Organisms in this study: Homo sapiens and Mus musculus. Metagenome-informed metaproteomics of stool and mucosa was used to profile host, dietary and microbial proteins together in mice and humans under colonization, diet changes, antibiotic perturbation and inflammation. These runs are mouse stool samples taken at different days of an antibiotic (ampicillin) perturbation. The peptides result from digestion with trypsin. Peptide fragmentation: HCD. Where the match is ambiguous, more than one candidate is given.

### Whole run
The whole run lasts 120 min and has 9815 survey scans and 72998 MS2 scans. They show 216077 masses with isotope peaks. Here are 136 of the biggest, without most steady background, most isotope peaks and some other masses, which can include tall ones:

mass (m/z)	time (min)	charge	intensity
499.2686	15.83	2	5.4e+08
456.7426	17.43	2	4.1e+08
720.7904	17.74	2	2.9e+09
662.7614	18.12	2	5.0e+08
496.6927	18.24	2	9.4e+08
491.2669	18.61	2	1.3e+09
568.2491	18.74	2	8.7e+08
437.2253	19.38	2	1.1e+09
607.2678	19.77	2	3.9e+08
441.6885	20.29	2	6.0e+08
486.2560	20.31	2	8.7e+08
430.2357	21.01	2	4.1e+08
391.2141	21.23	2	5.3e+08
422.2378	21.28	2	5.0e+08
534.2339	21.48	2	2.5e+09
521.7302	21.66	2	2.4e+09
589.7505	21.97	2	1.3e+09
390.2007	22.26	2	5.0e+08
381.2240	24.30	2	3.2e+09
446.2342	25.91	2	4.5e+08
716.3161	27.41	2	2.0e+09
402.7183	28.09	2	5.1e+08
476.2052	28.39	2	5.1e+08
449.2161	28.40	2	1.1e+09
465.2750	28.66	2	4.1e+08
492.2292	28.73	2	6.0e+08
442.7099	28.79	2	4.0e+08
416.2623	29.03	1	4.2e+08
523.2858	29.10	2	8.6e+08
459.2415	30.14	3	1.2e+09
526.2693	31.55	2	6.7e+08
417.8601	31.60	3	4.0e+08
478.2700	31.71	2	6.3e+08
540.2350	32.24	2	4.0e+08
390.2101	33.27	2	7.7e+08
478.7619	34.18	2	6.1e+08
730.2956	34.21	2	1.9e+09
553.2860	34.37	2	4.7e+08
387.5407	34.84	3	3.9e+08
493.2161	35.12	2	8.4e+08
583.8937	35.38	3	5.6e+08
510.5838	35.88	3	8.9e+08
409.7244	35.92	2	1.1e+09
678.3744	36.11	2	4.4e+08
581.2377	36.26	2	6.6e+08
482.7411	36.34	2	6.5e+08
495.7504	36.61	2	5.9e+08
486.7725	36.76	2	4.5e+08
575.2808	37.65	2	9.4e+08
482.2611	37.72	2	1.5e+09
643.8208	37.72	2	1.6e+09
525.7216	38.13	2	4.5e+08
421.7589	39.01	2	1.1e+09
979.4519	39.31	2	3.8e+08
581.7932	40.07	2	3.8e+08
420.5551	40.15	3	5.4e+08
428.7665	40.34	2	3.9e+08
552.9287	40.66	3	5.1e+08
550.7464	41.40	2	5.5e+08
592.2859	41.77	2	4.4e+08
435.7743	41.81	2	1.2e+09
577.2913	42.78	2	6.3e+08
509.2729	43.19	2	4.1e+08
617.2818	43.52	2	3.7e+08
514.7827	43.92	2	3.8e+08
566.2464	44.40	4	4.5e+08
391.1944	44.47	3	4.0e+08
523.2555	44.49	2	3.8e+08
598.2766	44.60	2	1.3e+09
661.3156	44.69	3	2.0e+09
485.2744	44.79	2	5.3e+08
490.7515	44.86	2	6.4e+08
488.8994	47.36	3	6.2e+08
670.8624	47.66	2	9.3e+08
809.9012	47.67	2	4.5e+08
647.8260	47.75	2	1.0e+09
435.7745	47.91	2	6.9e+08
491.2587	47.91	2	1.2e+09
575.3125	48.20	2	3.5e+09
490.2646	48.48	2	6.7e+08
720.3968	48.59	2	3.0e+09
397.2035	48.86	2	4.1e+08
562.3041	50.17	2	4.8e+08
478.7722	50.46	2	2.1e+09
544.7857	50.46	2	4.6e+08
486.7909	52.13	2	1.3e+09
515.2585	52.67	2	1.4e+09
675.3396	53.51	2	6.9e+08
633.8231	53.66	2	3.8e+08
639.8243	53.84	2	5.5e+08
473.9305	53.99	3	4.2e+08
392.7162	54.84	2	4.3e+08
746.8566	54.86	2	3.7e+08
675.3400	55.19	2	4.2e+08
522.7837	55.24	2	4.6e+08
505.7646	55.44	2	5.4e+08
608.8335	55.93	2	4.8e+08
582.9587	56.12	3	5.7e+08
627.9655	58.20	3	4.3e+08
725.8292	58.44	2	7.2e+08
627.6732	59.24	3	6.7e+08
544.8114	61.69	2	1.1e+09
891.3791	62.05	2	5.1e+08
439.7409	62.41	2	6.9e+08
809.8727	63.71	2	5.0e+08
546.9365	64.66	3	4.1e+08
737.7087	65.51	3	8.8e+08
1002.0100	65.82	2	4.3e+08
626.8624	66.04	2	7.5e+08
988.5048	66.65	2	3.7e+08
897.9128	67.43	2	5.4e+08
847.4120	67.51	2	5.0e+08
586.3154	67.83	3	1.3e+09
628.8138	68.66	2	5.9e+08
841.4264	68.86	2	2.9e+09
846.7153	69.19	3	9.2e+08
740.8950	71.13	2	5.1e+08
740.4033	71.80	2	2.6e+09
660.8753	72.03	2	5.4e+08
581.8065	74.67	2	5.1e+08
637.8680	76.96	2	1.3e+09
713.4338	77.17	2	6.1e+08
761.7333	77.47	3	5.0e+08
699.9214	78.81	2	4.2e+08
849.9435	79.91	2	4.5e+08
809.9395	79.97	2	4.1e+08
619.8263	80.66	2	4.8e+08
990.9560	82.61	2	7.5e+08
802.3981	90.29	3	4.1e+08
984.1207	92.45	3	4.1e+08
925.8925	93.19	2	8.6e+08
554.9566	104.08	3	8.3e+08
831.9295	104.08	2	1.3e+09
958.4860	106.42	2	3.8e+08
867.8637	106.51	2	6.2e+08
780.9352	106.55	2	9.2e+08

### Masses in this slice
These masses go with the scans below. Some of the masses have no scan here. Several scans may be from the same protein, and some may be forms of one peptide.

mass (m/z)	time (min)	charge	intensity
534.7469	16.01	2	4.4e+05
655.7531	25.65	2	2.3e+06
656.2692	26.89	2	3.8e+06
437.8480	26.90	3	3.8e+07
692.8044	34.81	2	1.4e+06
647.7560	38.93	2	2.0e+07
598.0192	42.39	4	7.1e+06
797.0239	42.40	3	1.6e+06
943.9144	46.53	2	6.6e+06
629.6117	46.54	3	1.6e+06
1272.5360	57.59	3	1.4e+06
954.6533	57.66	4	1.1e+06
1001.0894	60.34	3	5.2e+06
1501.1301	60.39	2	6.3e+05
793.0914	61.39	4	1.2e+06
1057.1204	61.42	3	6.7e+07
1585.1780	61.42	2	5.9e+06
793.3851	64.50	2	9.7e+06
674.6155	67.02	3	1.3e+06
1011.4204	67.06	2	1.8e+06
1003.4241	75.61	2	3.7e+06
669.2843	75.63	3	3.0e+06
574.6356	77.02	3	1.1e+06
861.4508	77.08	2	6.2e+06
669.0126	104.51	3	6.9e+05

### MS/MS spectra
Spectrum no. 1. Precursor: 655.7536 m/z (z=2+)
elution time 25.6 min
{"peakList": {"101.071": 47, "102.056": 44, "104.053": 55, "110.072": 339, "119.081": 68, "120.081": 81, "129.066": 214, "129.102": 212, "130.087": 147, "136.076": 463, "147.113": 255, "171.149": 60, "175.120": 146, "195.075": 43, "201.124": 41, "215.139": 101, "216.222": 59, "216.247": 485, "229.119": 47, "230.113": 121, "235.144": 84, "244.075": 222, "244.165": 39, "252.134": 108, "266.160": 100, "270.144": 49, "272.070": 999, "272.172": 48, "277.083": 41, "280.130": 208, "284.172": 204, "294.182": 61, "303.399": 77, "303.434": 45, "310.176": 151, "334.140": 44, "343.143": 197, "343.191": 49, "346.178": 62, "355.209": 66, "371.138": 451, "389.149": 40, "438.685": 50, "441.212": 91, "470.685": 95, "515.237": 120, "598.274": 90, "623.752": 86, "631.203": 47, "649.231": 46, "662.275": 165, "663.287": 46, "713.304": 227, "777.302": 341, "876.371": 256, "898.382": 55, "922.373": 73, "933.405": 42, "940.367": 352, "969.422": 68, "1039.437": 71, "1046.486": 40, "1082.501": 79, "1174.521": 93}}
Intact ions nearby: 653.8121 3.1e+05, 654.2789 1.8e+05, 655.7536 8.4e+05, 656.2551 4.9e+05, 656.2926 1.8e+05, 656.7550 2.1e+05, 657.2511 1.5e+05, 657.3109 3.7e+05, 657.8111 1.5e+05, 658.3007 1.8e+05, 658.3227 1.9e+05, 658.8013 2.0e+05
Proposed peptide: [Gln->pyro-Glu]-QC[Carbamidomethyl]VYDM[Oxidation]C[Carbamidomethyl]AHK
How sure: confident, 99%
Interpreted peaks: 147.113 (y1), 284.172 (y2), 355.209 (y3), 515.237 (y4), 662.275 (y5), 777.302 (y6), 940.367 (y7), 470.685 (y7(2+)), 1039.437 (y8), 272.070 (b2), 371.138 (b3), 649.231 (b5), 129.102 (y1-H2O), 130.087 (y1-NH3), 266.160 (y2-H2O), 598.274 (y5-CH4SO), 713.304 (y6-CH4SO), 876.371 (y7-CH4SO), 438.685 (y7-CH4SO(2+)), 244.075 (a2), 343.143 (a3), 623.752 (p-CH4SO(2+)), 101.071 (imm Q), 104.053 (imm M), 110.072 (imm H), 136.076 (imm Y)

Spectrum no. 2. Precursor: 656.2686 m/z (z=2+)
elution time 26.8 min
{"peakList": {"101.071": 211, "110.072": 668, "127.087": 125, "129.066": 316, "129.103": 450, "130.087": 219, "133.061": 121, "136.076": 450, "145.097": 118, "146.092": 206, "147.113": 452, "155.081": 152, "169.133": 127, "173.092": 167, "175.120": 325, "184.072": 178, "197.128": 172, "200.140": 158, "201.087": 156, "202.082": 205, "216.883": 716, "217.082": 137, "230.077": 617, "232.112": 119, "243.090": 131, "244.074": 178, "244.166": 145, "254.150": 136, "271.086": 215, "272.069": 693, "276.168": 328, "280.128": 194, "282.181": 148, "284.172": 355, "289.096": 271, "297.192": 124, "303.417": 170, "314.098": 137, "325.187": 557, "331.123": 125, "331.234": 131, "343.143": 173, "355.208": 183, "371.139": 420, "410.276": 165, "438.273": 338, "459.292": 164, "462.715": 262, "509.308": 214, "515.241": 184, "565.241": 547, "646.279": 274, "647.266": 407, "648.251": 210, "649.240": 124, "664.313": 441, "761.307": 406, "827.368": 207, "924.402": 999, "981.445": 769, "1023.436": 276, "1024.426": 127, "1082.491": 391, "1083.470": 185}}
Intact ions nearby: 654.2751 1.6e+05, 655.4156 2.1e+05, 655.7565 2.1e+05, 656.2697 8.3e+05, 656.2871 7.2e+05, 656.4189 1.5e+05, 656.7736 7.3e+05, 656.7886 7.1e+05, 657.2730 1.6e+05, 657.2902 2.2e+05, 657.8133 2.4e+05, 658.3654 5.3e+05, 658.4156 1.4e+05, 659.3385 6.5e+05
Relative to scan 1, this peptide measures about 1.03 Da heavier. The peaks in common include scan 1's y1, y2, y3 and y4.
Proposed peptide: QC[Carbamidomethyl]VYDMC[Carbamidomethyl]AHK
How sure: confident, 99%
Interpreted peaks: 147.113 (y1), 284.172 (y2), 355.208 (y3), 515.241 (y4), 646.279 (y5), 761.307 (y6), 1023.436 (y8), 289.096 (b2), 129.103 (y1-H2O), 130.087 (y1-NH3), 271.086 (b2-H2O), 272.069 (b2-NH3), 371.139 (b3-NH3), 101.071 (a1), 647.266 (p-H2O(2+)), 110.072 (imm H), 136.076 (imm Y)
Probably mixed in: NDTGPYVC[Carbamidomethyl]ETR (2+, m/z 656.29): 175.120 (y1), 230.077 (b2), 276.168 (y2), 331.123 (b3), 565.241 (y4), 827.368 (y6), 981.445 (y8), 1082.491 (y9)

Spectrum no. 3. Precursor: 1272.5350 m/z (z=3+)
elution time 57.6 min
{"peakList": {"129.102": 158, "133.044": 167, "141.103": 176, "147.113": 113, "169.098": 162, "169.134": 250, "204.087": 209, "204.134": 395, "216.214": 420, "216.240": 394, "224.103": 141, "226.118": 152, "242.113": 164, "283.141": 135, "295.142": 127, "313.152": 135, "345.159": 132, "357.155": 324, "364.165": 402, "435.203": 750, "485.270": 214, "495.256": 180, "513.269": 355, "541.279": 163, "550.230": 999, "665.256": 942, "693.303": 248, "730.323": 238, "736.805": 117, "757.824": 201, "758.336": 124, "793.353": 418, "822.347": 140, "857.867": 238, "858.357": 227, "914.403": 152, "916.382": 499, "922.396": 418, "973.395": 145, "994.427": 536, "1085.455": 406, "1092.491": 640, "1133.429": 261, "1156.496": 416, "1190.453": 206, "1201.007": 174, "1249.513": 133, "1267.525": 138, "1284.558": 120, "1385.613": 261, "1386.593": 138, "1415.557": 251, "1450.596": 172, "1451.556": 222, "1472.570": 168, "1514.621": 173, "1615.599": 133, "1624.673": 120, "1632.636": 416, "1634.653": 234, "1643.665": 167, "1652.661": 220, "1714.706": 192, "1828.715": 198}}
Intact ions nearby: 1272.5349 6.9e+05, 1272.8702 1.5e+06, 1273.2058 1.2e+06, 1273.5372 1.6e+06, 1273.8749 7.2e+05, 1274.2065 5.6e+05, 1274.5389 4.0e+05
Proposed peptide: APGSSLGC[Carbamidomethyl]GEGC[Carbamidomethyl]GPQGC[Carbamidomethyl]PVC[Carbamidomethyl]LAEETQAYEKN[Deamidated]DAC[Carbamidomethyl]GK
How sure: confident, 99%
Interpreted peaks: 147.113 (y1), 204.134 (y2), 364.165 (y3), 435.203 (y4), 550.230 (y5), 665.256 (y6), 793.353 (y7), 922.396 (y8), 1085.455 (y9), 1156.496 (y10), 1284.558 (y11), 1385.613 (y12), 693.303 (y12(2+)), 1514.621 (y13), 757.824 (y13(2+)), 1643.665 (y14), 822.347 (y14(2+)), 1714.706 (y15), 857.867 (y15(2+)), 914.403 (y16(2+)), 994.427 (y17(2+)), 1092.491 (y19(2+)), 1201.007 (y21(2+)), 1450.596 (y26(2+)), 169.098 (b2), 226.118 (b3), 313.152 (b4), 513.269 (b6), 730.323 (b8), 916.382 (b10), 973.395 (b11), 1133.429 (b12), 1190.453 (b13), 1415.557 (b15), 1472.570 (b16), 1632.636 (b17), 1828.715 (b19), 129.102 (y1-H2O), 1267.525 (y11-NH3), 295.142 (b4-H2O), 495.256 (b6-H2O), 1615.599 (b17-NH3), 1624.673 (b31-H2O(2+)), 141.103 (a2), 485.270 (a6), 224.103 (int. PGS-H2O), 242.113 (int. PGS), 283.141 (int. GPQ), 345.159 (int. C[Carbamidomethyl]LA), 541.279 (int. PVC[Carbamidomethyl]LA), 133.044 (imm C(cam))

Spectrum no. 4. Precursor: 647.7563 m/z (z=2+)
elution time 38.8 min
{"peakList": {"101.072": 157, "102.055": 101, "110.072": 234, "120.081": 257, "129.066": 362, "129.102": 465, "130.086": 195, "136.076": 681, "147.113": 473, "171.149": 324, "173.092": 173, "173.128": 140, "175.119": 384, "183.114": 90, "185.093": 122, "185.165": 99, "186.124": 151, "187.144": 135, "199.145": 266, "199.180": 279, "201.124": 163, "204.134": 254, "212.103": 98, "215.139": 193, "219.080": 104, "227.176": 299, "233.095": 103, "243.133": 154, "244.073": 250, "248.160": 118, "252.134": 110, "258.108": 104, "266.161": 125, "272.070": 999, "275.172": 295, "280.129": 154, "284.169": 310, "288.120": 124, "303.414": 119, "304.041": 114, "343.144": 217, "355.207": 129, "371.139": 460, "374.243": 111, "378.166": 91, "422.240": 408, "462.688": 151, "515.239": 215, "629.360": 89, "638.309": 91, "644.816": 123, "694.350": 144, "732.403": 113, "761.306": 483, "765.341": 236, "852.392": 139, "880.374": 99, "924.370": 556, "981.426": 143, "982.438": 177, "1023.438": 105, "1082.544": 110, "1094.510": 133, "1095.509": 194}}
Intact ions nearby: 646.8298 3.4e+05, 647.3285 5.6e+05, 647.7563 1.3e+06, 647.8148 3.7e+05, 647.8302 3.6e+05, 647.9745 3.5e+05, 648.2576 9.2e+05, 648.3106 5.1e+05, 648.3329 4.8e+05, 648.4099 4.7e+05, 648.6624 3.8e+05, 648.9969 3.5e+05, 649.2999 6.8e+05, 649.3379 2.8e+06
Compared with scan 1, the neutral mass is about 15.99 Da lighter. The peaks in common include scan 1's b2, b3, y1, y2, y3 and y4. Shifted by that mass, divided by the ion's charge: that scan's y6 to 761.306, y7 to 924.370, y7(2+) to 462.688, y8 to 1023.438.
Proposed peptide: [Gln->pyro-Glu]-QC[Carbamidomethyl]VYDMC[Carbamidomethyl]AHK
How sure: confident, 99%
Interpreted peaks: 147.113 (y1), 284.169 (y2), 355.207 (y3), 515.239 (y4), 761.306 (y6), 924.370 (y7), 462.688 (y7(2+)), 1023.438 (y8), 272.070 (b2), 371.139 (b3), 129.102 (y1-H2O), 130.086 (y1-NH3), 266.161 (y2-H2O), 244.073 (a2), 343.144 (a3), 378.166 (int. VYD), 101.072 (imm Q), 110.072 (imm H), 136.076 (imm Y)

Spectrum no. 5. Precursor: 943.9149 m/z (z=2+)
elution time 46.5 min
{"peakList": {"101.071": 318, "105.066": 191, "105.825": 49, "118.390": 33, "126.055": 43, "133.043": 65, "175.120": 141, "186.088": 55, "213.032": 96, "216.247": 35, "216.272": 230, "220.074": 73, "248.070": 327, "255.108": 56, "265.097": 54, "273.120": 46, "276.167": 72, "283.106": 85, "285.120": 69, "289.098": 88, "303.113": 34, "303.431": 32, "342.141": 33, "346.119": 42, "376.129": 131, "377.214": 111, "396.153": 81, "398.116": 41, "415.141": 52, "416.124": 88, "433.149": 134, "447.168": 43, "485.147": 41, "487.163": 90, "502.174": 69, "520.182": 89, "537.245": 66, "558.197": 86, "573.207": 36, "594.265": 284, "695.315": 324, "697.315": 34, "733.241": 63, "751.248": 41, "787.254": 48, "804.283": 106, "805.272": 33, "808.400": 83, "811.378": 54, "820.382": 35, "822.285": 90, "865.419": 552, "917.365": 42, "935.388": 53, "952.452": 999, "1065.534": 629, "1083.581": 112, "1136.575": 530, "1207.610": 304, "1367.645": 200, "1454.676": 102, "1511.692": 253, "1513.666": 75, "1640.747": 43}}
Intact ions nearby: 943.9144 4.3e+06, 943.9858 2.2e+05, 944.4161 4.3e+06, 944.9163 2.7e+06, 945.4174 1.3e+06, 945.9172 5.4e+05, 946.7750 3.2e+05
Proposed peptide: SC[Carbamidomethyl]QGSC[Carbamidomethyl]AALSGLTGC[Carbamidomethyl]TTR
How sure: confident, 99%
Interpreted peaks: 175.120 (y1), 276.167 (y2), 377.214 (y3), 537.245 (y4), 594.265 (y5), 695.315 (y6), 808.400 (y7), 865.419 (y8), 952.452 (y9), 1065.534 (y10), 1136.575 (y11), 1207.610 (y12), 1367.645 (y13), 1454.676 (y14), 1511.692 (y15), 820.382 (y16(2+)), 248.070 (b2), 376.129 (b3), 433.149 (b4), 520.182 (b5), 751.248 (b7), 822.285 (b8), 811.378 (y16-H2O(2+)), 415.141 (b4-H2O), 416.124 (b4-NH3), 502.174 (b5-H2O), 733.241 (b7-H2O), 804.283 (b8-H2O), 917.365 (b9-H2O), 220.074 (a2), 186.088 (int. QG), 255.108 (int. QGS-H2O), 273.120 (int. QGS), 289.098 (int. C[Carbamidomethyl]Q), 303.113 (int. C[Carbamidomethyl]AA), 346.119 (int. C[Carbamidomethyl]QG), 101.071 (imm Q), 133.043 (imm C(cam))

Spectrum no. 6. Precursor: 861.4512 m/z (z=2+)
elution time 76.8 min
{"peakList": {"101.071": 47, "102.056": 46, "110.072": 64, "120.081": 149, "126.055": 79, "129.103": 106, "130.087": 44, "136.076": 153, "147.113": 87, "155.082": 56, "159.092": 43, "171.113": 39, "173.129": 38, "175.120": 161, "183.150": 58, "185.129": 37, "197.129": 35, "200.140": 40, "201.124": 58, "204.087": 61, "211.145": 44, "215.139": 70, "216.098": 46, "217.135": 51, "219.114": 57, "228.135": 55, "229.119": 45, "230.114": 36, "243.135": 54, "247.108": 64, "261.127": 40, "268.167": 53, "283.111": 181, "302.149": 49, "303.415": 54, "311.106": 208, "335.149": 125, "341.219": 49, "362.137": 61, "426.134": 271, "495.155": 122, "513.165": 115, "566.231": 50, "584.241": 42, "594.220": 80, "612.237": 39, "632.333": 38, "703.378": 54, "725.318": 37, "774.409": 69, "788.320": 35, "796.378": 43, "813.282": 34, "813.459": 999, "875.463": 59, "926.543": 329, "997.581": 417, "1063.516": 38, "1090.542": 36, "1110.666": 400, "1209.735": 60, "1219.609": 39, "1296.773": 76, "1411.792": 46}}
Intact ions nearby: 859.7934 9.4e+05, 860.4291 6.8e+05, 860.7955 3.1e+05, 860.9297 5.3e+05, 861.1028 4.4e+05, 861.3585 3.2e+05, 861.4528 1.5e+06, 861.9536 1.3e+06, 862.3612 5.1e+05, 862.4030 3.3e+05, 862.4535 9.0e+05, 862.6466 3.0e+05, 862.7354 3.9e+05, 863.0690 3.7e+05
Proposed peptide: M[Oxidation]YDSVLALPGALQATR
How sure: confident, 99%
Interpreted peaks: 175.120 (y1), 813.459 (y8), 926.543 (y9), 997.581 (y10), 1110.666 (y11), 1209.735 (y12), 1296.773 (y13), 1411.792 (y14), 311.106 (b2), 426.134 (b3), 513.165 (b4), 612.237 (b5), 725.318 (b6), 1063.516 (b10), 247.108 (b2-CH4SO), 362.137 (b3-CH4SO), 495.155 (b4-H2O), 594.220 (b5-H2O), 283.111 (a2), 584.241 (a5), 155.082 (int. PG), 183.150 (int. LP-CO), 185.129 (int. LA), 211.145 (int. LP), 268.167 (int. LPG), 101.071 (imm Q), 136.076 (imm Y)

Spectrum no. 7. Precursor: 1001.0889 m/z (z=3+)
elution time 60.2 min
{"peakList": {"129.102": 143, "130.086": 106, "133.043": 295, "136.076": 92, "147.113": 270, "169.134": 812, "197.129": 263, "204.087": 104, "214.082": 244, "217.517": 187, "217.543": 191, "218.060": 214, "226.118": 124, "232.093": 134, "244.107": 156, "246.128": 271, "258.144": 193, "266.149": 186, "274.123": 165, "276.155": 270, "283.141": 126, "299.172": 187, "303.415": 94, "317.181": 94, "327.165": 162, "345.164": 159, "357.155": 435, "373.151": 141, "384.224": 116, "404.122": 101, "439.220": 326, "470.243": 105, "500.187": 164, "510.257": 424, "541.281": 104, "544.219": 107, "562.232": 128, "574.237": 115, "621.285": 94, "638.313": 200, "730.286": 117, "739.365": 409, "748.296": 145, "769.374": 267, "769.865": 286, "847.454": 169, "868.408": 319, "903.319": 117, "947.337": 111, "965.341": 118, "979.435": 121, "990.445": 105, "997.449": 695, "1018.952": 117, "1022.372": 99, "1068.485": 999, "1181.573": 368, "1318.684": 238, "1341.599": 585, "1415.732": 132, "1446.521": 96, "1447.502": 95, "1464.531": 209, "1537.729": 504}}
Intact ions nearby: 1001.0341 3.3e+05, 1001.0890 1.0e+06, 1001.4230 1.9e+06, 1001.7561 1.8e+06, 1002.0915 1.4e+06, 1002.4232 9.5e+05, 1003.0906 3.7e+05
Proposed peptide: GSSLGC[Carbamidomethyl]GEGC[Carbamidomethyl]GPQGC[Carbamidomethyl]PVC[Carbamidomethyl]LAEETQAYEK
How sure: confident, 99%
Interpreted peaks: 147.113 (y1), 276.155 (y2), 439.220 (y3), 510.257 (y4), 638.313 (y5), 739.365 (y6), 868.408 (y7), 997.449 (y8), 1068.485 (y9), 1181.573 (y10), 1341.599 (y11), 1537.729 (y13), 769.374 (y13(2+)), 990.445 (y17(2+)), 1018.952 (y18(2+)), 232.093 (b3), 562.232 (b6), 748.296 (b8), 965.341 (b10), 1022.372 (b11), 1464.531 (b15), 129.102 (y1-H2O), 130.086 (y1-NH3), 258.144 (y2-H2O), 621.285 (y5-NH3), 979.435 (y8-H2O), 214.082 (b3-H2O), 327.165 (b4-H2O), 544.219 (b6-H2O), 730.286 (b8-H2O), 947.337 (b10-H2O), 1446.521 (b15-H2O), 1447.502 (b15-NH3), 169.134 (int. PV-CO), 197.129 (int. PV), 218.060 (int. GC[Carbamidomethyl]), 226.118 (int. PQ), 246.128 (int. C[Carbamidomethyl]L-CO), 274.123 (int. C[Carbamidomethyl]L), 283.141 (int. GPQ), 404.122 (int. GC[Carbamidomethyl]GE), 470.243 (int. PVC[Carbamidomethyl]L), 541.281 (int. PVC[Carbamidomethyl]LA), 133.043 (imm C(cam)), 136.076 (imm Y)

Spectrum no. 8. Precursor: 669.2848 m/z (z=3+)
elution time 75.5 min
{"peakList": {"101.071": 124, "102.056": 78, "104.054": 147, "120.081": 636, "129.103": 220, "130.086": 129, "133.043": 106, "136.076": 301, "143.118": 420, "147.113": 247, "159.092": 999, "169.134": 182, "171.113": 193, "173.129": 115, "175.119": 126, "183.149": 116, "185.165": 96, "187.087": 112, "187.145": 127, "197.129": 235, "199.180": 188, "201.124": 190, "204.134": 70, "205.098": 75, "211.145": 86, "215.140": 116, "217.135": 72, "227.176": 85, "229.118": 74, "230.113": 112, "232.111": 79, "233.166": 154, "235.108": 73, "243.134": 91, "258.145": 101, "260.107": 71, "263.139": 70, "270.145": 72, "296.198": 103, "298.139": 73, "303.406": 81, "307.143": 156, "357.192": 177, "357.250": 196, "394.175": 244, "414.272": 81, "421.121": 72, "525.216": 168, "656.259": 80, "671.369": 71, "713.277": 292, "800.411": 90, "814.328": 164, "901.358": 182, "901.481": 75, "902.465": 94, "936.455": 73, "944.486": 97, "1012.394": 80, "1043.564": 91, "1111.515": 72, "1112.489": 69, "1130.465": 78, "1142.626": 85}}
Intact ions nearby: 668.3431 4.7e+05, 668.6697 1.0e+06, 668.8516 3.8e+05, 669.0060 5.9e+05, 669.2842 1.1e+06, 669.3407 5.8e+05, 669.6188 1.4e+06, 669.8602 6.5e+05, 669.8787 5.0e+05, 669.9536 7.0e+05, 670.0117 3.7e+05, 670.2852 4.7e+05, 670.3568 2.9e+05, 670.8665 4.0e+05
Proposed peptide: GLWMEC[Carbamidomethyl]VTQSTGMMSC[Carbamidomethyl]K
How sure: confident, 99%
Interpreted peaks: 147.113 (y1), 307.143 (y2), 394.175 (y3), 525.216 (y4), 656.259 (y5), 713.277 (y6), 814.328 (y7), 901.358 (y8), 1130.465 (y10), 171.113 (b2), 357.192 (b3), 129.103 (y1-H2O), 130.086 (y1-NH3), 1012.394 (y9-NH3), 143.118 (a2), 421.121 (int. MEC[Carbamidomethyl]), 101.071 (imm Q), 102.056 (imm E), 104.054 (imm M), 133.043 (imm C(cam)), 159.092 (imm W)

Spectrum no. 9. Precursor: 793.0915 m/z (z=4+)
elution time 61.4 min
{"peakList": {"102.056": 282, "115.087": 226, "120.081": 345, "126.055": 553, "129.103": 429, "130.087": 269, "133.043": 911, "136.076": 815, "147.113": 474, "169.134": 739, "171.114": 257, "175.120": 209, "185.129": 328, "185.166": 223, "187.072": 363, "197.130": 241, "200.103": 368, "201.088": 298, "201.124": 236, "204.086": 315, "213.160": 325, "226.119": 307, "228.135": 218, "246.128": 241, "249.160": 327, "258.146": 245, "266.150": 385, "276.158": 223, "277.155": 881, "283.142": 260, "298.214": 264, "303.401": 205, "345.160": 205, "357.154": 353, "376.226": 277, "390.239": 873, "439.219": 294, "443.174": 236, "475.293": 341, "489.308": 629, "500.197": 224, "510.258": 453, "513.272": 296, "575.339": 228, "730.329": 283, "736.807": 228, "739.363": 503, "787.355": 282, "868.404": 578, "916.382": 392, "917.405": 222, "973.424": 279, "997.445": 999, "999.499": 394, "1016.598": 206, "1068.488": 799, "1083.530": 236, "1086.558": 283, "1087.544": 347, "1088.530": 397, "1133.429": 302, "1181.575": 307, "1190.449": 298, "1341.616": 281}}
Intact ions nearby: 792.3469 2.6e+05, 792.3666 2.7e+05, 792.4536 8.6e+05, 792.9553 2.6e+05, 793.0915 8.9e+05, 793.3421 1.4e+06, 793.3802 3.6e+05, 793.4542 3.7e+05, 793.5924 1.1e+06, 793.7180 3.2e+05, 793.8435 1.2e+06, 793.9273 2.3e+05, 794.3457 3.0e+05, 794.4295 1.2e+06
Compared with scan 7, this peptide measures about 168.09 Da heavier. The peaks in common include scan 7's y3, y4, y6, y7, y8, y9, y10 and y11. Moved by the same mass: scan 7's b6 to 730.329 (b8 here), b8 to 916.382 (b10 here), b10 to 1133.429 (b12 here), b11 to 1190.449 (b13 here).
Proposed peptide: APGSSLGC[Carbamidomethyl]GEGC[Carbamidomethyl]GPQGC[Carbamidomethyl]PVC[Carbamidomethyl]LAEETQAYEK
How sure: confident, 98%
Interpreted peaks: 147.113 (y1), 276.158 (y2), 439.219 (y3), 510.258 (y4), 739.363 (y6), 868.404 (y7), 997.445 (y8), 1068.488 (y9), 1181.575 (y10), 1341.616 (y11), 736.807 (y27(4+)), 226.119 (b3), 513.272 (b6), 730.329 (b8), 787.355 (b9), 916.382 (b10), 1133.429 (b12), 1190.449 (b13), 129.103 (y1-H2O), 130.087 (y1-NH3), 258.146 (y2-H2O), 283.142 (int. GPQ), 345.160 (int. C[Carbamidomethyl]LA), 443.174 (int. C[Carbamidomethyl]GPQ), 102.056 (imm E), 133.043 (imm C(cam)), 136.076 (imm Y)

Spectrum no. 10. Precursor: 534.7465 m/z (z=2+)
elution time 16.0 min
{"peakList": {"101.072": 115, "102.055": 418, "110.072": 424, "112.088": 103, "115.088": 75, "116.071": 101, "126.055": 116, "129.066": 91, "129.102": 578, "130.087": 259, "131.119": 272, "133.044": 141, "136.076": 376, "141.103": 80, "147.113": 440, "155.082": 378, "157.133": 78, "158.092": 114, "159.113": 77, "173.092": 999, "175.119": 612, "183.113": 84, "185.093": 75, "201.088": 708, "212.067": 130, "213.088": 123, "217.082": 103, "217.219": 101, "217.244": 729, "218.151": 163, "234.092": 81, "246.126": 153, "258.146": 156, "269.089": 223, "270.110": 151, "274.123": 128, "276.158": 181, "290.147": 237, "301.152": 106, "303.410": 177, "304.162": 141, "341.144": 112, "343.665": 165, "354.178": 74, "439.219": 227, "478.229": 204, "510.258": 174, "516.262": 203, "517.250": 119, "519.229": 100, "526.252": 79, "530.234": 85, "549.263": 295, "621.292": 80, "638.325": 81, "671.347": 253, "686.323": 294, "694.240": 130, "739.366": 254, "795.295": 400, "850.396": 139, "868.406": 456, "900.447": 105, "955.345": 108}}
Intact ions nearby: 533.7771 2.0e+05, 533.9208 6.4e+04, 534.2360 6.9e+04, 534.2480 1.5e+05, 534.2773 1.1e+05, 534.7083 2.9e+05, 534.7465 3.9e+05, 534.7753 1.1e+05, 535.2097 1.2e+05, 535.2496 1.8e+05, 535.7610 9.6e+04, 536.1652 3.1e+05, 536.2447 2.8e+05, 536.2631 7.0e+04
Compared with scan 7, the neutral mass is about 1932.77 Da lighter. The peaks in common include scan 7's y1, y2, y3, y4, y5, y6 and y7.
Proposed peptide: AEETQAYEK
How sure: confident, 99%
Interpreted peaks: 147.113 (y1), 276.158 (y2), 439.219 (y3), 510.258 (y4), 638.325 (y5), 739.366 (y6), 868.406 (y7), 201.088 (b2), 129.102 (y1-H2O), 130.087 (y1-NH3), 258.146 (y2-H2O), 621.292 (y5-NH3), 850.396 (y7-H2O), 173.092 (a2), 301.152 (int. TQA), 101.072 (imm Q), 102.055 (imm E), 136.076 (imm Y)

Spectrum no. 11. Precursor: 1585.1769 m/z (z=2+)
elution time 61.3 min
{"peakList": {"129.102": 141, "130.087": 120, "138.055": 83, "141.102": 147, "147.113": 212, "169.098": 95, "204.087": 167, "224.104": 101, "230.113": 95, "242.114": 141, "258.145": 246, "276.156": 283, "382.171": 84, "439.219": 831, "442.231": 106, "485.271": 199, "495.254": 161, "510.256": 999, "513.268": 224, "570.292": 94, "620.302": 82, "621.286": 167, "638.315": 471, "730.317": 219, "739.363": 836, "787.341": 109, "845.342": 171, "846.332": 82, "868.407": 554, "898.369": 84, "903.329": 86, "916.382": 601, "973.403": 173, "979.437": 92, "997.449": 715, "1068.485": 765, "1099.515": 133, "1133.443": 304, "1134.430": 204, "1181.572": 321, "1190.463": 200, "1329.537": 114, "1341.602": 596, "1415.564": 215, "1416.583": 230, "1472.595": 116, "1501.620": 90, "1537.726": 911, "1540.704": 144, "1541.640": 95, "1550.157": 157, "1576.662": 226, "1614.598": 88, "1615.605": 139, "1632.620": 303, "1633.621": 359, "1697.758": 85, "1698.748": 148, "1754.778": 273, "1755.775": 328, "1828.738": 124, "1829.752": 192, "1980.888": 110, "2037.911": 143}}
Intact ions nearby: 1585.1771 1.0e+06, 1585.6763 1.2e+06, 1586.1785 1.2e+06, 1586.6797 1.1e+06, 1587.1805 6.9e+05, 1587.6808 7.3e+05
The same neutral mass as scan 9, in a different charge state and at about the same time. Recurring here: that scan's y3, y4, y6, y7, y8, y9, y10 and y11.
Proposed peptide: APGSSLGC[Carbamidomethyl]GEGC[Carbamidomethyl]GPQGC[Carbamidomethyl]PVC[Carbamidomethyl]LAEETQAYEK
How sure: fairly confident, 95%
Interpreted peaks: 147.113 (y1), 276.156 (y2), 439.219 (y3), 510.256 (y4), 638.315 (y5), 739.363 (y6), 868.407 (y7), 997.449 (y8), 1068.485 (y9), 1181.572 (y10), 1341.602 (y11), 1537.726 (y13), 1697.758 (y14), 1754.778 (y15), 169.098 (b2), 513.268 (b6), 570.292 (b7), 730.317 (b8), 787.341 (b9), 916.382 (b10), 973.403 (b11), 1133.443 (b12), 1190.463 (b13), 1415.564 (b15), 1472.595 (b16), 1632.620 (b17), 1828.738 (b19), 129.102 (y1-H2O), 130.087 (y1-NH3), 258.145 (y2-H2O), 620.302 (y5-H2O), 621.286 (y5-NH3), 979.437 (y8-H2O), 382.171 (b5-H2O), 495.254 (b6-H2O), 898.369 (b10-H2O), 1614.598 (b17-H2O), 1615.605 (b17-NH3), 141.102 (a2), 485.271 (a6), 1576.662 (p-NH3(2+)), 224.104 (int. PGS-H2O), 230.113 (int. TQ), 242.114 (int. PGS), 442.231 (int. PGSSL), 1633.621 (b17 isotope), 1698.748 (y14 isotope), 1755.775 (y15 isotope), 1829.752 (b19 isotope)

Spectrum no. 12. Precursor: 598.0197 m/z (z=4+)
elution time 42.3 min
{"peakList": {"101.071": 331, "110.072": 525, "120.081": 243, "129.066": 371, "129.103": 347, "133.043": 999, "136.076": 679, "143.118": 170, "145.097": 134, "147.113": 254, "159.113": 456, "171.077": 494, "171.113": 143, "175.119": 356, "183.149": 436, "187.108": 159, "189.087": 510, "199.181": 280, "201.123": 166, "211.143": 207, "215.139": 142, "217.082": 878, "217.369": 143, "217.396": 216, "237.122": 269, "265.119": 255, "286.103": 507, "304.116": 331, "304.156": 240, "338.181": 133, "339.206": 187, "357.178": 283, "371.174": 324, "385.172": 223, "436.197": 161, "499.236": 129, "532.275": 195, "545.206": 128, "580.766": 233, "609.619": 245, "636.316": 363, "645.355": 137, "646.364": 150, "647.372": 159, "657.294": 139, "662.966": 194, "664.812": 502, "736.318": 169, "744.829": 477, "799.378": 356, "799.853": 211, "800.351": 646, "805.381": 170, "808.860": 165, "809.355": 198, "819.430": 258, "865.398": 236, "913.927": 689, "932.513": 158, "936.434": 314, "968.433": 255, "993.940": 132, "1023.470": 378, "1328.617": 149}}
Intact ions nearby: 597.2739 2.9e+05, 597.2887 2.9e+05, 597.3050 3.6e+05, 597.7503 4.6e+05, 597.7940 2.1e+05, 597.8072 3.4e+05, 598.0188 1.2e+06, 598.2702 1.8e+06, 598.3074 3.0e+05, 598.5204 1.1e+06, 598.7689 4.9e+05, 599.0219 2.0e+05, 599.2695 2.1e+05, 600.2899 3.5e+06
Proposed peptide: TDSVC[Carbamidomethyl]PLQC[Carbamidomethyl]PAHSHYSIC[Carbamidomethyl]TR
How sure: confident, 99%
Interpreted peaks: 175.119 (y1), 436.197 (y3), 636.316 (y5), 799.378 (y6), 936.434 (y7), 1023.470 (y8), 580.766 (y9(2+)), 1328.617 (y11), 664.812 (y11(2+)), 744.829 (y12(2+)), 808.860 (y13(2+)), 865.398 (y14(2+)), 913.927 (y15(2+)), 609.619 (y15(3+)), 993.940 (y16(2+)), 662.966 (y16(3+)), 217.082 (b2), 304.116 (b3), 736.318 (y12-NH3(2+)), 799.853 (y13-H2O(2+)), 800.351 (y13-NH3(2+)), 286.103 (b3-H2O), 385.172 (b4-H2O), 545.206 (b5-H2O), 968.433 (b17-H2O(2+)), 189.087 (a2), 159.113 (int. SV-CO), 183.149 (int. PL-CO), 187.108 (int. SV), 201.123 (int. SI), 211.143 (int. PL), 339.206 (int. PLQ), 371.174 (int. C[Carbamidomethyl]PL), 499.236 (int. C[Carbamidomethyl]PLQ), 101.071 (imm Q), 110.072 (imm H), 133.043 (imm C(cam)), 136.076 (imm Y), 809.355 (y13(2+) isotope)

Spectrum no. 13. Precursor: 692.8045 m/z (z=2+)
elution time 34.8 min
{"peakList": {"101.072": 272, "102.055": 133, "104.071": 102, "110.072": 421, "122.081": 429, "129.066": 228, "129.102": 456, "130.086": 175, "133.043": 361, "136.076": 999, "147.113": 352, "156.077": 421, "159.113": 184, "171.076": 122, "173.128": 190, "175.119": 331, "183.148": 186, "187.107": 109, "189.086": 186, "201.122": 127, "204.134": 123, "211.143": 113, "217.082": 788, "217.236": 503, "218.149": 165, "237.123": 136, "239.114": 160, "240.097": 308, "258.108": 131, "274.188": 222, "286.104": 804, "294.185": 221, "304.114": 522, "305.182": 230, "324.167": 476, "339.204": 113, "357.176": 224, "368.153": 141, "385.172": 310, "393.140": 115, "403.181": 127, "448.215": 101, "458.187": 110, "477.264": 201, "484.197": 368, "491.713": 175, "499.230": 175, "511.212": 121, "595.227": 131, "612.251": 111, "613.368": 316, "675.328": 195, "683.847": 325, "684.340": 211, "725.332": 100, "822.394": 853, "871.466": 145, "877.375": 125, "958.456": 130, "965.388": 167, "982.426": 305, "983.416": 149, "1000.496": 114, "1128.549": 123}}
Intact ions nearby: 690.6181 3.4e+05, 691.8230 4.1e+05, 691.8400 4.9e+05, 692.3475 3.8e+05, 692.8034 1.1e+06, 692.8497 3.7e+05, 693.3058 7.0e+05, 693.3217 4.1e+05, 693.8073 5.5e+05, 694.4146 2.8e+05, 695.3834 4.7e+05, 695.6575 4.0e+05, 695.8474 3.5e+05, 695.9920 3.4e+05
Relative to scan 12, this peptide measures about 1004.46 Da lighter. The peaks in common include that scan's b2 and b3. Shifted by that mass, divided by the ion's charge: that scan's y11 to 324.167 (y3 here), y16(2+) to 491.713 (y8(2+) here).
Proposed peptide: TDSVC[Carbamidomethyl]PLQC[Carbamidomethyl]PAH
How sure: confident, 99%
Interpreted peaks: 156.077 (y1), 324.167 (y3), 484.197 (y4), 612.251 (y5), 725.332 (y6), 822.394 (y7), 982.426 (y8), 491.713 (y8(2+)), 217.082 (b2), 304.114 (b3), 403.181 (b4), 595.227 (y5-NH3), 965.388 (y8-NH3), 286.104 (b3-H2O), 385.172 (b4-H2O), 189.086 (a2), 339.204 (int. PLQ), 499.230 (int. C[Carbamidomethyl]PLQ), 101.072 (imm Q), 110.072 (imm H), 133.043 (imm C(cam))

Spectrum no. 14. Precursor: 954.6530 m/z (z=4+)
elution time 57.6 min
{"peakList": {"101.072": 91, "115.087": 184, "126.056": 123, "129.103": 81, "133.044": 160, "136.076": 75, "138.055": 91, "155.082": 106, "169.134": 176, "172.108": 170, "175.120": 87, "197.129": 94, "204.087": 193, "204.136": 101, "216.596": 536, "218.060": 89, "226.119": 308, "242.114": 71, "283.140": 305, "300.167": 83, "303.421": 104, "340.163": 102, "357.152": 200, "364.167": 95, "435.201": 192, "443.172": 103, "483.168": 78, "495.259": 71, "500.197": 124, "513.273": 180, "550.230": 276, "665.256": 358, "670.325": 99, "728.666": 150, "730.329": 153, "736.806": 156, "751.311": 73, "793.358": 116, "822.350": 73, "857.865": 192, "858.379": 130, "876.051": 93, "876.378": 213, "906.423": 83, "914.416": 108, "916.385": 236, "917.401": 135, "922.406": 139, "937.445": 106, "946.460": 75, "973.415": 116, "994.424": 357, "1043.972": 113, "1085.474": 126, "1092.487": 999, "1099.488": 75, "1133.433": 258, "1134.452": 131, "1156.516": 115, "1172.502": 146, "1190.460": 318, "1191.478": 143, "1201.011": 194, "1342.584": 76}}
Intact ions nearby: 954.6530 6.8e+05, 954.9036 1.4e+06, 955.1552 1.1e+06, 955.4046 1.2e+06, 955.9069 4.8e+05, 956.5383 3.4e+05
The same neutral mass as scan 3, in a different charge state and at about the same time. The peaks in common include scan 3's y9, y10, y14(2+), y15(2+), y16(2+), y17(2+), y19(2+) and y21(2+).
Proposed peptide: APGSSLGC[Carbamidomethyl]GEGC[Carbamidomethyl]GPQGC[Carbamidomethyl]PVC[Carbamidomethyl]LAEETQAYEKN[Deamidated]DAC[Carbamidomethyl]GK
How sure: confident, 98%
Interpreted peaks: 204.136 (y2), 364.167 (y3), 435.201 (y4), 550.230 (y5), 665.256 (y6), 793.358 (y7), 922.406 (y8), 1085.474 (y9), 1156.516 (y10), 822.350 (y14(2+)), 857.865 (y15(2+)), 914.416 (y16(2+)), 994.424 (y17(2+)), 1043.972 (y18(2+)), 1092.487 (y19(2+)), 728.666 (y19(3+)), 1172.502 (y20(2+)), 1201.011 (y21(2+)), 876.051 (y23(3+)), 226.119 (b3), 513.273 (b6), 730.329 (b8), 916.385 (b10), 973.415 (b11), 1133.433 (b12), 1190.460 (b13), 129.103 (y1-H2O), 495.259 (b6-H2O), 155.082 (int. PG), 169.134 (int. PV-CO), 197.129 (int. PV), 218.060 (int. GC[Carbamidomethyl]), 242.114 (int. PGS), 283.140 (int. GPQ), 340.163 (int. GPQG), 443.172 (int. C[Carbamidomethyl]GPQ), 670.325 (int. PVC[Carbamidomethyl]LAE), 101.072 (imm Q), 133.044 (imm C(cam)), 136.076 (imm Y), 876.378 (y23(3+) isotope)

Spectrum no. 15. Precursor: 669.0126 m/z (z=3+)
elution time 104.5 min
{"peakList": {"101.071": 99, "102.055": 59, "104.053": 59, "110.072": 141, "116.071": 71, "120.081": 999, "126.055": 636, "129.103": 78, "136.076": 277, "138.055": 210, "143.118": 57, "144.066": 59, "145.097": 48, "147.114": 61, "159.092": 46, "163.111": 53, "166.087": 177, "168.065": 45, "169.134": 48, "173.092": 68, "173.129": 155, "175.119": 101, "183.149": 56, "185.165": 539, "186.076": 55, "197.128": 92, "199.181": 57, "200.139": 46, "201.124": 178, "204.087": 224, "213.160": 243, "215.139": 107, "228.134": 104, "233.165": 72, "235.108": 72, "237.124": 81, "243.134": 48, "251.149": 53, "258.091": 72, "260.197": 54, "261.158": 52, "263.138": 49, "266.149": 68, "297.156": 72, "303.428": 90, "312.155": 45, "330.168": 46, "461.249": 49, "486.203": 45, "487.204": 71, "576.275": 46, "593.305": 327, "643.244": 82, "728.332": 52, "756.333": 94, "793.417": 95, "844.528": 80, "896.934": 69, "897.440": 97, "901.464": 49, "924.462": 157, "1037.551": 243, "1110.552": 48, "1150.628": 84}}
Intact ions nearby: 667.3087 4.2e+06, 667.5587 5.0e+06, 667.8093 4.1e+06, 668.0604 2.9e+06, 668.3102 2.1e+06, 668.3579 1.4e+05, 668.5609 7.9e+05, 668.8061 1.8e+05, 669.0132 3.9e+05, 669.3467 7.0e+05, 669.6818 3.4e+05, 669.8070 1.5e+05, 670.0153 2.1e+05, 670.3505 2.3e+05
Proposed peptide: VLFDGDAHILMSIPSSFR
How sure: fairly confident, 90%
Interpreted peaks: 175.119 (y1), 593.305 (y5), 297.156 (y5(2+)), 793.417 (y7), 924.462 (y8), 1037.551 (y9), 1150.628 (y10), 896.934 (y16(2+)), 213.160 (b2), 576.275 (y5-NH3), 185.165 (a2), 173.129 (int. SI-CO), 201.124 (int. SI), 233.165 (int. LF-CO), 235.108 (int. SF), 251.149 (int. HI), 261.158 (int. LF), 104.053 (imm M), 110.072 (imm H), 120.081 (imm F), 897.440 (y16(2+) isotope)

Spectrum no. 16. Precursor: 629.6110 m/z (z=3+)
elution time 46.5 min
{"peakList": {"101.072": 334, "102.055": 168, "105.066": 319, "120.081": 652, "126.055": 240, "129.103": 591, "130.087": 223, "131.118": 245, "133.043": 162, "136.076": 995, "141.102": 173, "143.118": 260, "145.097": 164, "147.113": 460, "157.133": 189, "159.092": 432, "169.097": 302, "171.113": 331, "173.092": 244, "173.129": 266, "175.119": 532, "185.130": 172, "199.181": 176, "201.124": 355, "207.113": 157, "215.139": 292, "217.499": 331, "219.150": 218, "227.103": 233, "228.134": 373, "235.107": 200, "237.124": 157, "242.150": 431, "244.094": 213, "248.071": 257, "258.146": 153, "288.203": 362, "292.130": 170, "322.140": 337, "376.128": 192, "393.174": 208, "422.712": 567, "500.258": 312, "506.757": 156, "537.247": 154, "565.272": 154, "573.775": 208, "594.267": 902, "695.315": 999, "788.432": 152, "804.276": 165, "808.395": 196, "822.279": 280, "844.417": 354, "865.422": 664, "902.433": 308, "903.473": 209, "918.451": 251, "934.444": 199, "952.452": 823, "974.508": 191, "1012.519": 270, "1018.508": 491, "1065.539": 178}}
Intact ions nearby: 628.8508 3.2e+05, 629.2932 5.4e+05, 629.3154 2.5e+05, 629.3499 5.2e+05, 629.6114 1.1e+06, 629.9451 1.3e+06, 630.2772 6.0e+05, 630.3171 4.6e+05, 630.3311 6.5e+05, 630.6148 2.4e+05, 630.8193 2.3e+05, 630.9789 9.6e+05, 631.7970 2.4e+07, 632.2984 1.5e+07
The same neutral mass as scan 5, in a different charge state and at about the same time. Recurring here: scan 5's y1, y4, y5, y6, y7, y8, y9 and y10.
Proposed peptide: SC[Carbamidomethyl]QGSC[Carbamidomethyl]AALSGLTGC[Carbamidomethyl]TTR
How sure: confident, 99%
Interpreted peaks: 175.119 (y1), 537.247 (y4), 594.267 (y5), 695.315 (y6), 808.395 (y7), 865.422 (y8), 952.452 (y9), 1065.539 (y10), 248.071 (b2), 376.128 (b3), 822.279 (b8), 934.444 (y9-H2O), 804.276 (b8-H2O), 258.146 (int. LSG), 101.072 (imm Q), 133.043 (imm C(cam))

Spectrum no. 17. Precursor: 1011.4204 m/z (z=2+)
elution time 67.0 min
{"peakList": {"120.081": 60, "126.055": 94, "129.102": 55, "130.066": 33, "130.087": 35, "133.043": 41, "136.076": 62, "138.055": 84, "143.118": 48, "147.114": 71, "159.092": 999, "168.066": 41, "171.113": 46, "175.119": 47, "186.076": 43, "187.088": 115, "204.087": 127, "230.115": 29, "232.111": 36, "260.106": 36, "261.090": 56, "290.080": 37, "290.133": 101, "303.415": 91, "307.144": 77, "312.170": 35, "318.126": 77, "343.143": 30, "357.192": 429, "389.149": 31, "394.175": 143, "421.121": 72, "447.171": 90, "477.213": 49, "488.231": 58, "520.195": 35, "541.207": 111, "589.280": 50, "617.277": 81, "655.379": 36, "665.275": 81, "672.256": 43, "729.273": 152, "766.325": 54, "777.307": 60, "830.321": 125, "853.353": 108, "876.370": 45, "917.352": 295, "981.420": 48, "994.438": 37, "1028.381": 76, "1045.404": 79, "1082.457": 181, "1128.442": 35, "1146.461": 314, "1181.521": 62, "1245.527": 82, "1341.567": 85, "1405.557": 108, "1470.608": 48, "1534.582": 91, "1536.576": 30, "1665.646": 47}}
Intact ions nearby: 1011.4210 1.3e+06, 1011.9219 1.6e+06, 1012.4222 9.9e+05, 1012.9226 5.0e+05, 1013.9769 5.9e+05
Relative to scan 8, the neutral mass is about 15.99 Da heavier. Shared peaks include scan 8's b2, b3, y1, y2 and y3. Shifted by that mass: scan 8's y4 to 541.207, y5 to 672.256, y6 to 729.273, y7 to 830.321, y8 to 917.352.
Proposed peptide: GLWMEC[Carbamidomethyl]VTQSTGMM[Oxidation]SC[Carbamidomethyl]K
How sure: fairly confident, 95%
Alternatives: GLWMEC[Carbamidomethyl]VTQSTGM[Oxidation]MSC[Carbamidomethyl]K [doubtful, 5%]
Interpreted peaks (best match): 147.114 (y1), 307.144 (y2), 394.175 (y3), 541.207 (y4), 672.256 (y5), 729.273 (y6), 830.321 (y7), 917.352 (y8), 1045.404 (y9), 1146.461 (y10), 1245.527 (y11), 1405.557 (y12), 1665.646 (y14), 171.113 (b2), 357.192 (b3), 488.231 (b4), 617.277 (b5), 777.307 (b6), 876.370 (b7), 129.102 (y1-H2O), 130.087 (y1-NH3), 477.213 (y4-CH4SO), 665.275 (y6-CH4SO), 766.325 (y7-CH4SO), 853.353 (y8-CH4SO), 1028.381 (y9-NH3), 1082.457 (y10-CH4SO), 1128.442 (y10-H2O), 1181.521 (y11-CH4SO), 1341.567 (y12-CH4SO), 1470.608 (y13-CH4SO), 143.118 (a2), 589.280 (a5), 230.115 (int. TQ), 232.111 (int. C[Carbamidomethyl]V-CO), 260.106 (int. C[Carbamidomethyl]V), 261.090 (int. ME), 290.080 (int. EC[Carbamidomethyl]), 290.133 (int. WM-CO), 318.126 (int. WM), 389.149 (int. EC[Carbamidomethyl]V), 421.121 (int. MEC[Carbamidomethyl]), 447.171 (int. WME), 133.043 (imm C(cam)), 159.092 (imm W)

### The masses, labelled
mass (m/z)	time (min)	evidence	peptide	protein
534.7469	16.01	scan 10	AEETQAYEK	Fcgbp
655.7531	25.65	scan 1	[Gln->pyro-Glu]-QC[Carbamidomethyl]VYDM[Oxidation]C[Carbamidomethyl]AHK	Fcgbp
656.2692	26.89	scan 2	QC[Carbamidomethyl]VYDMC[Carbamidomethyl]AHK	Fcgbp
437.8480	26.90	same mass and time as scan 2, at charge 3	QC[Carbamidomethyl]VYDMC[Carbamidomethyl]AHK	Fcgbp
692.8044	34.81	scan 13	TDSVC[Carbamidomethyl]PLQC[Carbamidomethyl]PAH	Fcgbp
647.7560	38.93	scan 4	[Gln->pyro-Glu]-QC[Carbamidomethyl]VYDMC[Carbamidomethyl]AHK	Fcgbp
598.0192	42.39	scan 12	TDSVC[Carbamidomethyl]PLQC[Carbamidomethyl]PAHSHYSIC[Carbamidomethyl]TR	Fcgbp
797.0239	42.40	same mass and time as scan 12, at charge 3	TDSVC[Carbamidomethyl]PLQC[Carbamidomethyl]PAHSHYSIC[Carbamidomethyl]TR	Fcgbp
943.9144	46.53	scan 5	SC[Carbamidomethyl]QGSC[Carbamidomethyl]AALSGLTGC[Carbamidomethyl]TTR	Fcgbp
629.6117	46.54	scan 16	SC[Carbamidomethyl]QGSC[Carbamidomethyl]AALSGLTGC[Carbamidomethyl]TTR	Fcgbp
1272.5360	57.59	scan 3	APGSSLGC[Carbamidomethyl]GEGC[Carbamidomethyl]GPQGC[Carbamidomethyl]PVC[Carbamidomethyl]LAEETQAYEKN[Deamidated]DAC[Carbamidomethyl]GK	Fcgbp
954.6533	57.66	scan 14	APGSSLGC[Carbamidomethyl]GEGC[Carbamidomethyl]GPQGC[Carbamidomethyl]PVC[Carbamidomethyl]LAEETQAYEKN[Deamidated]DAC[Carbamidomethyl]GK	Fcgbp
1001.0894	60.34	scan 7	GSSLGC[Carbamidomethyl]GEGC[Carbamidomethyl]GPQGC[Carbamidomethyl]PVC[Carbamidomethyl]LAEETQAYEK	Fcgbp
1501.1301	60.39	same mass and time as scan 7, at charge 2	GSSLGC[Carbamidomethyl]GEGC[Carbamidomethyl]GPQGC[Carbamidomethyl]PVC[Carbamidomethyl]LAEETQAYEK	Fcgbp
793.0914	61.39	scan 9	APGSSLGC[Carbamidomethyl]GEGC[Carbamidomethyl]GPQGC[Carbamidomethyl]PVC[Carbamidomethyl]LAEETQAYEK	Fcgbp
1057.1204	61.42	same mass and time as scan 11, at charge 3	APGSSLGC[Carbamidomethyl]GEGC[Carbamidomethyl]GPQGC[Carbamidomethyl]PVC[Carbamidomethyl]LAEETQAYEK	Fcgbp
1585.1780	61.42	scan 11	APGSSLGC[Carbamidomethyl]GEGC[Carbamidomethyl]GPQGC[Carbamidomethyl]PVC[Carbamidomethyl]LAEETQAYEK	Fcgbp
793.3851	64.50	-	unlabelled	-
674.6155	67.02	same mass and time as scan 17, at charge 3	GLWMEC[Carbamidomethyl]VTQSTGMM[Oxidation]SC[Carbamidomethyl]K (site uncertain)	Cldn7
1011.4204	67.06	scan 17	GLWMEC[Carbamidomethyl]VTQSTGMM[Oxidation]SC[Carbamidomethyl]K (site uncertain)	Cldn7
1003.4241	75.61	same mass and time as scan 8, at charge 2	GLWMEC[Carbamidomethyl]VTQSTGMMSC[Carbamidomethyl]K	Cldn7
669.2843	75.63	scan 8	GLWMEC[Carbamidomethyl]VTQSTGMMSC[Carbamidomethyl]K	Cldn7
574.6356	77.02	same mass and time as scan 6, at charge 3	M[Oxidation]YDSVLALPGALQATR	Cldn7
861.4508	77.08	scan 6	M[Oxidation]YDSVLALPGALQATR	Cldn7
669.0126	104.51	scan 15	VLFDGDAHILMSIPSSFR	Fcgbp

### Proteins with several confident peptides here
- Scans 1, 2, 3, 4, 5, 7, 9, 10, 11, 12, 13, 14, 15 and 16: 9 peptides of Mucin-2 (Fcgbp, E9Q9C6, Mus musculus). These scans cover residues 2140-2157, 2195-2230, 2253-2262 and 2291-2328 of its 2583 residues.
- Scans 6, 8 and 17: 2 peptides of Claudin-7 (Cldn7, Q9Z261, Mus musculus). These scans cover residues 49-81 of its 211 residues.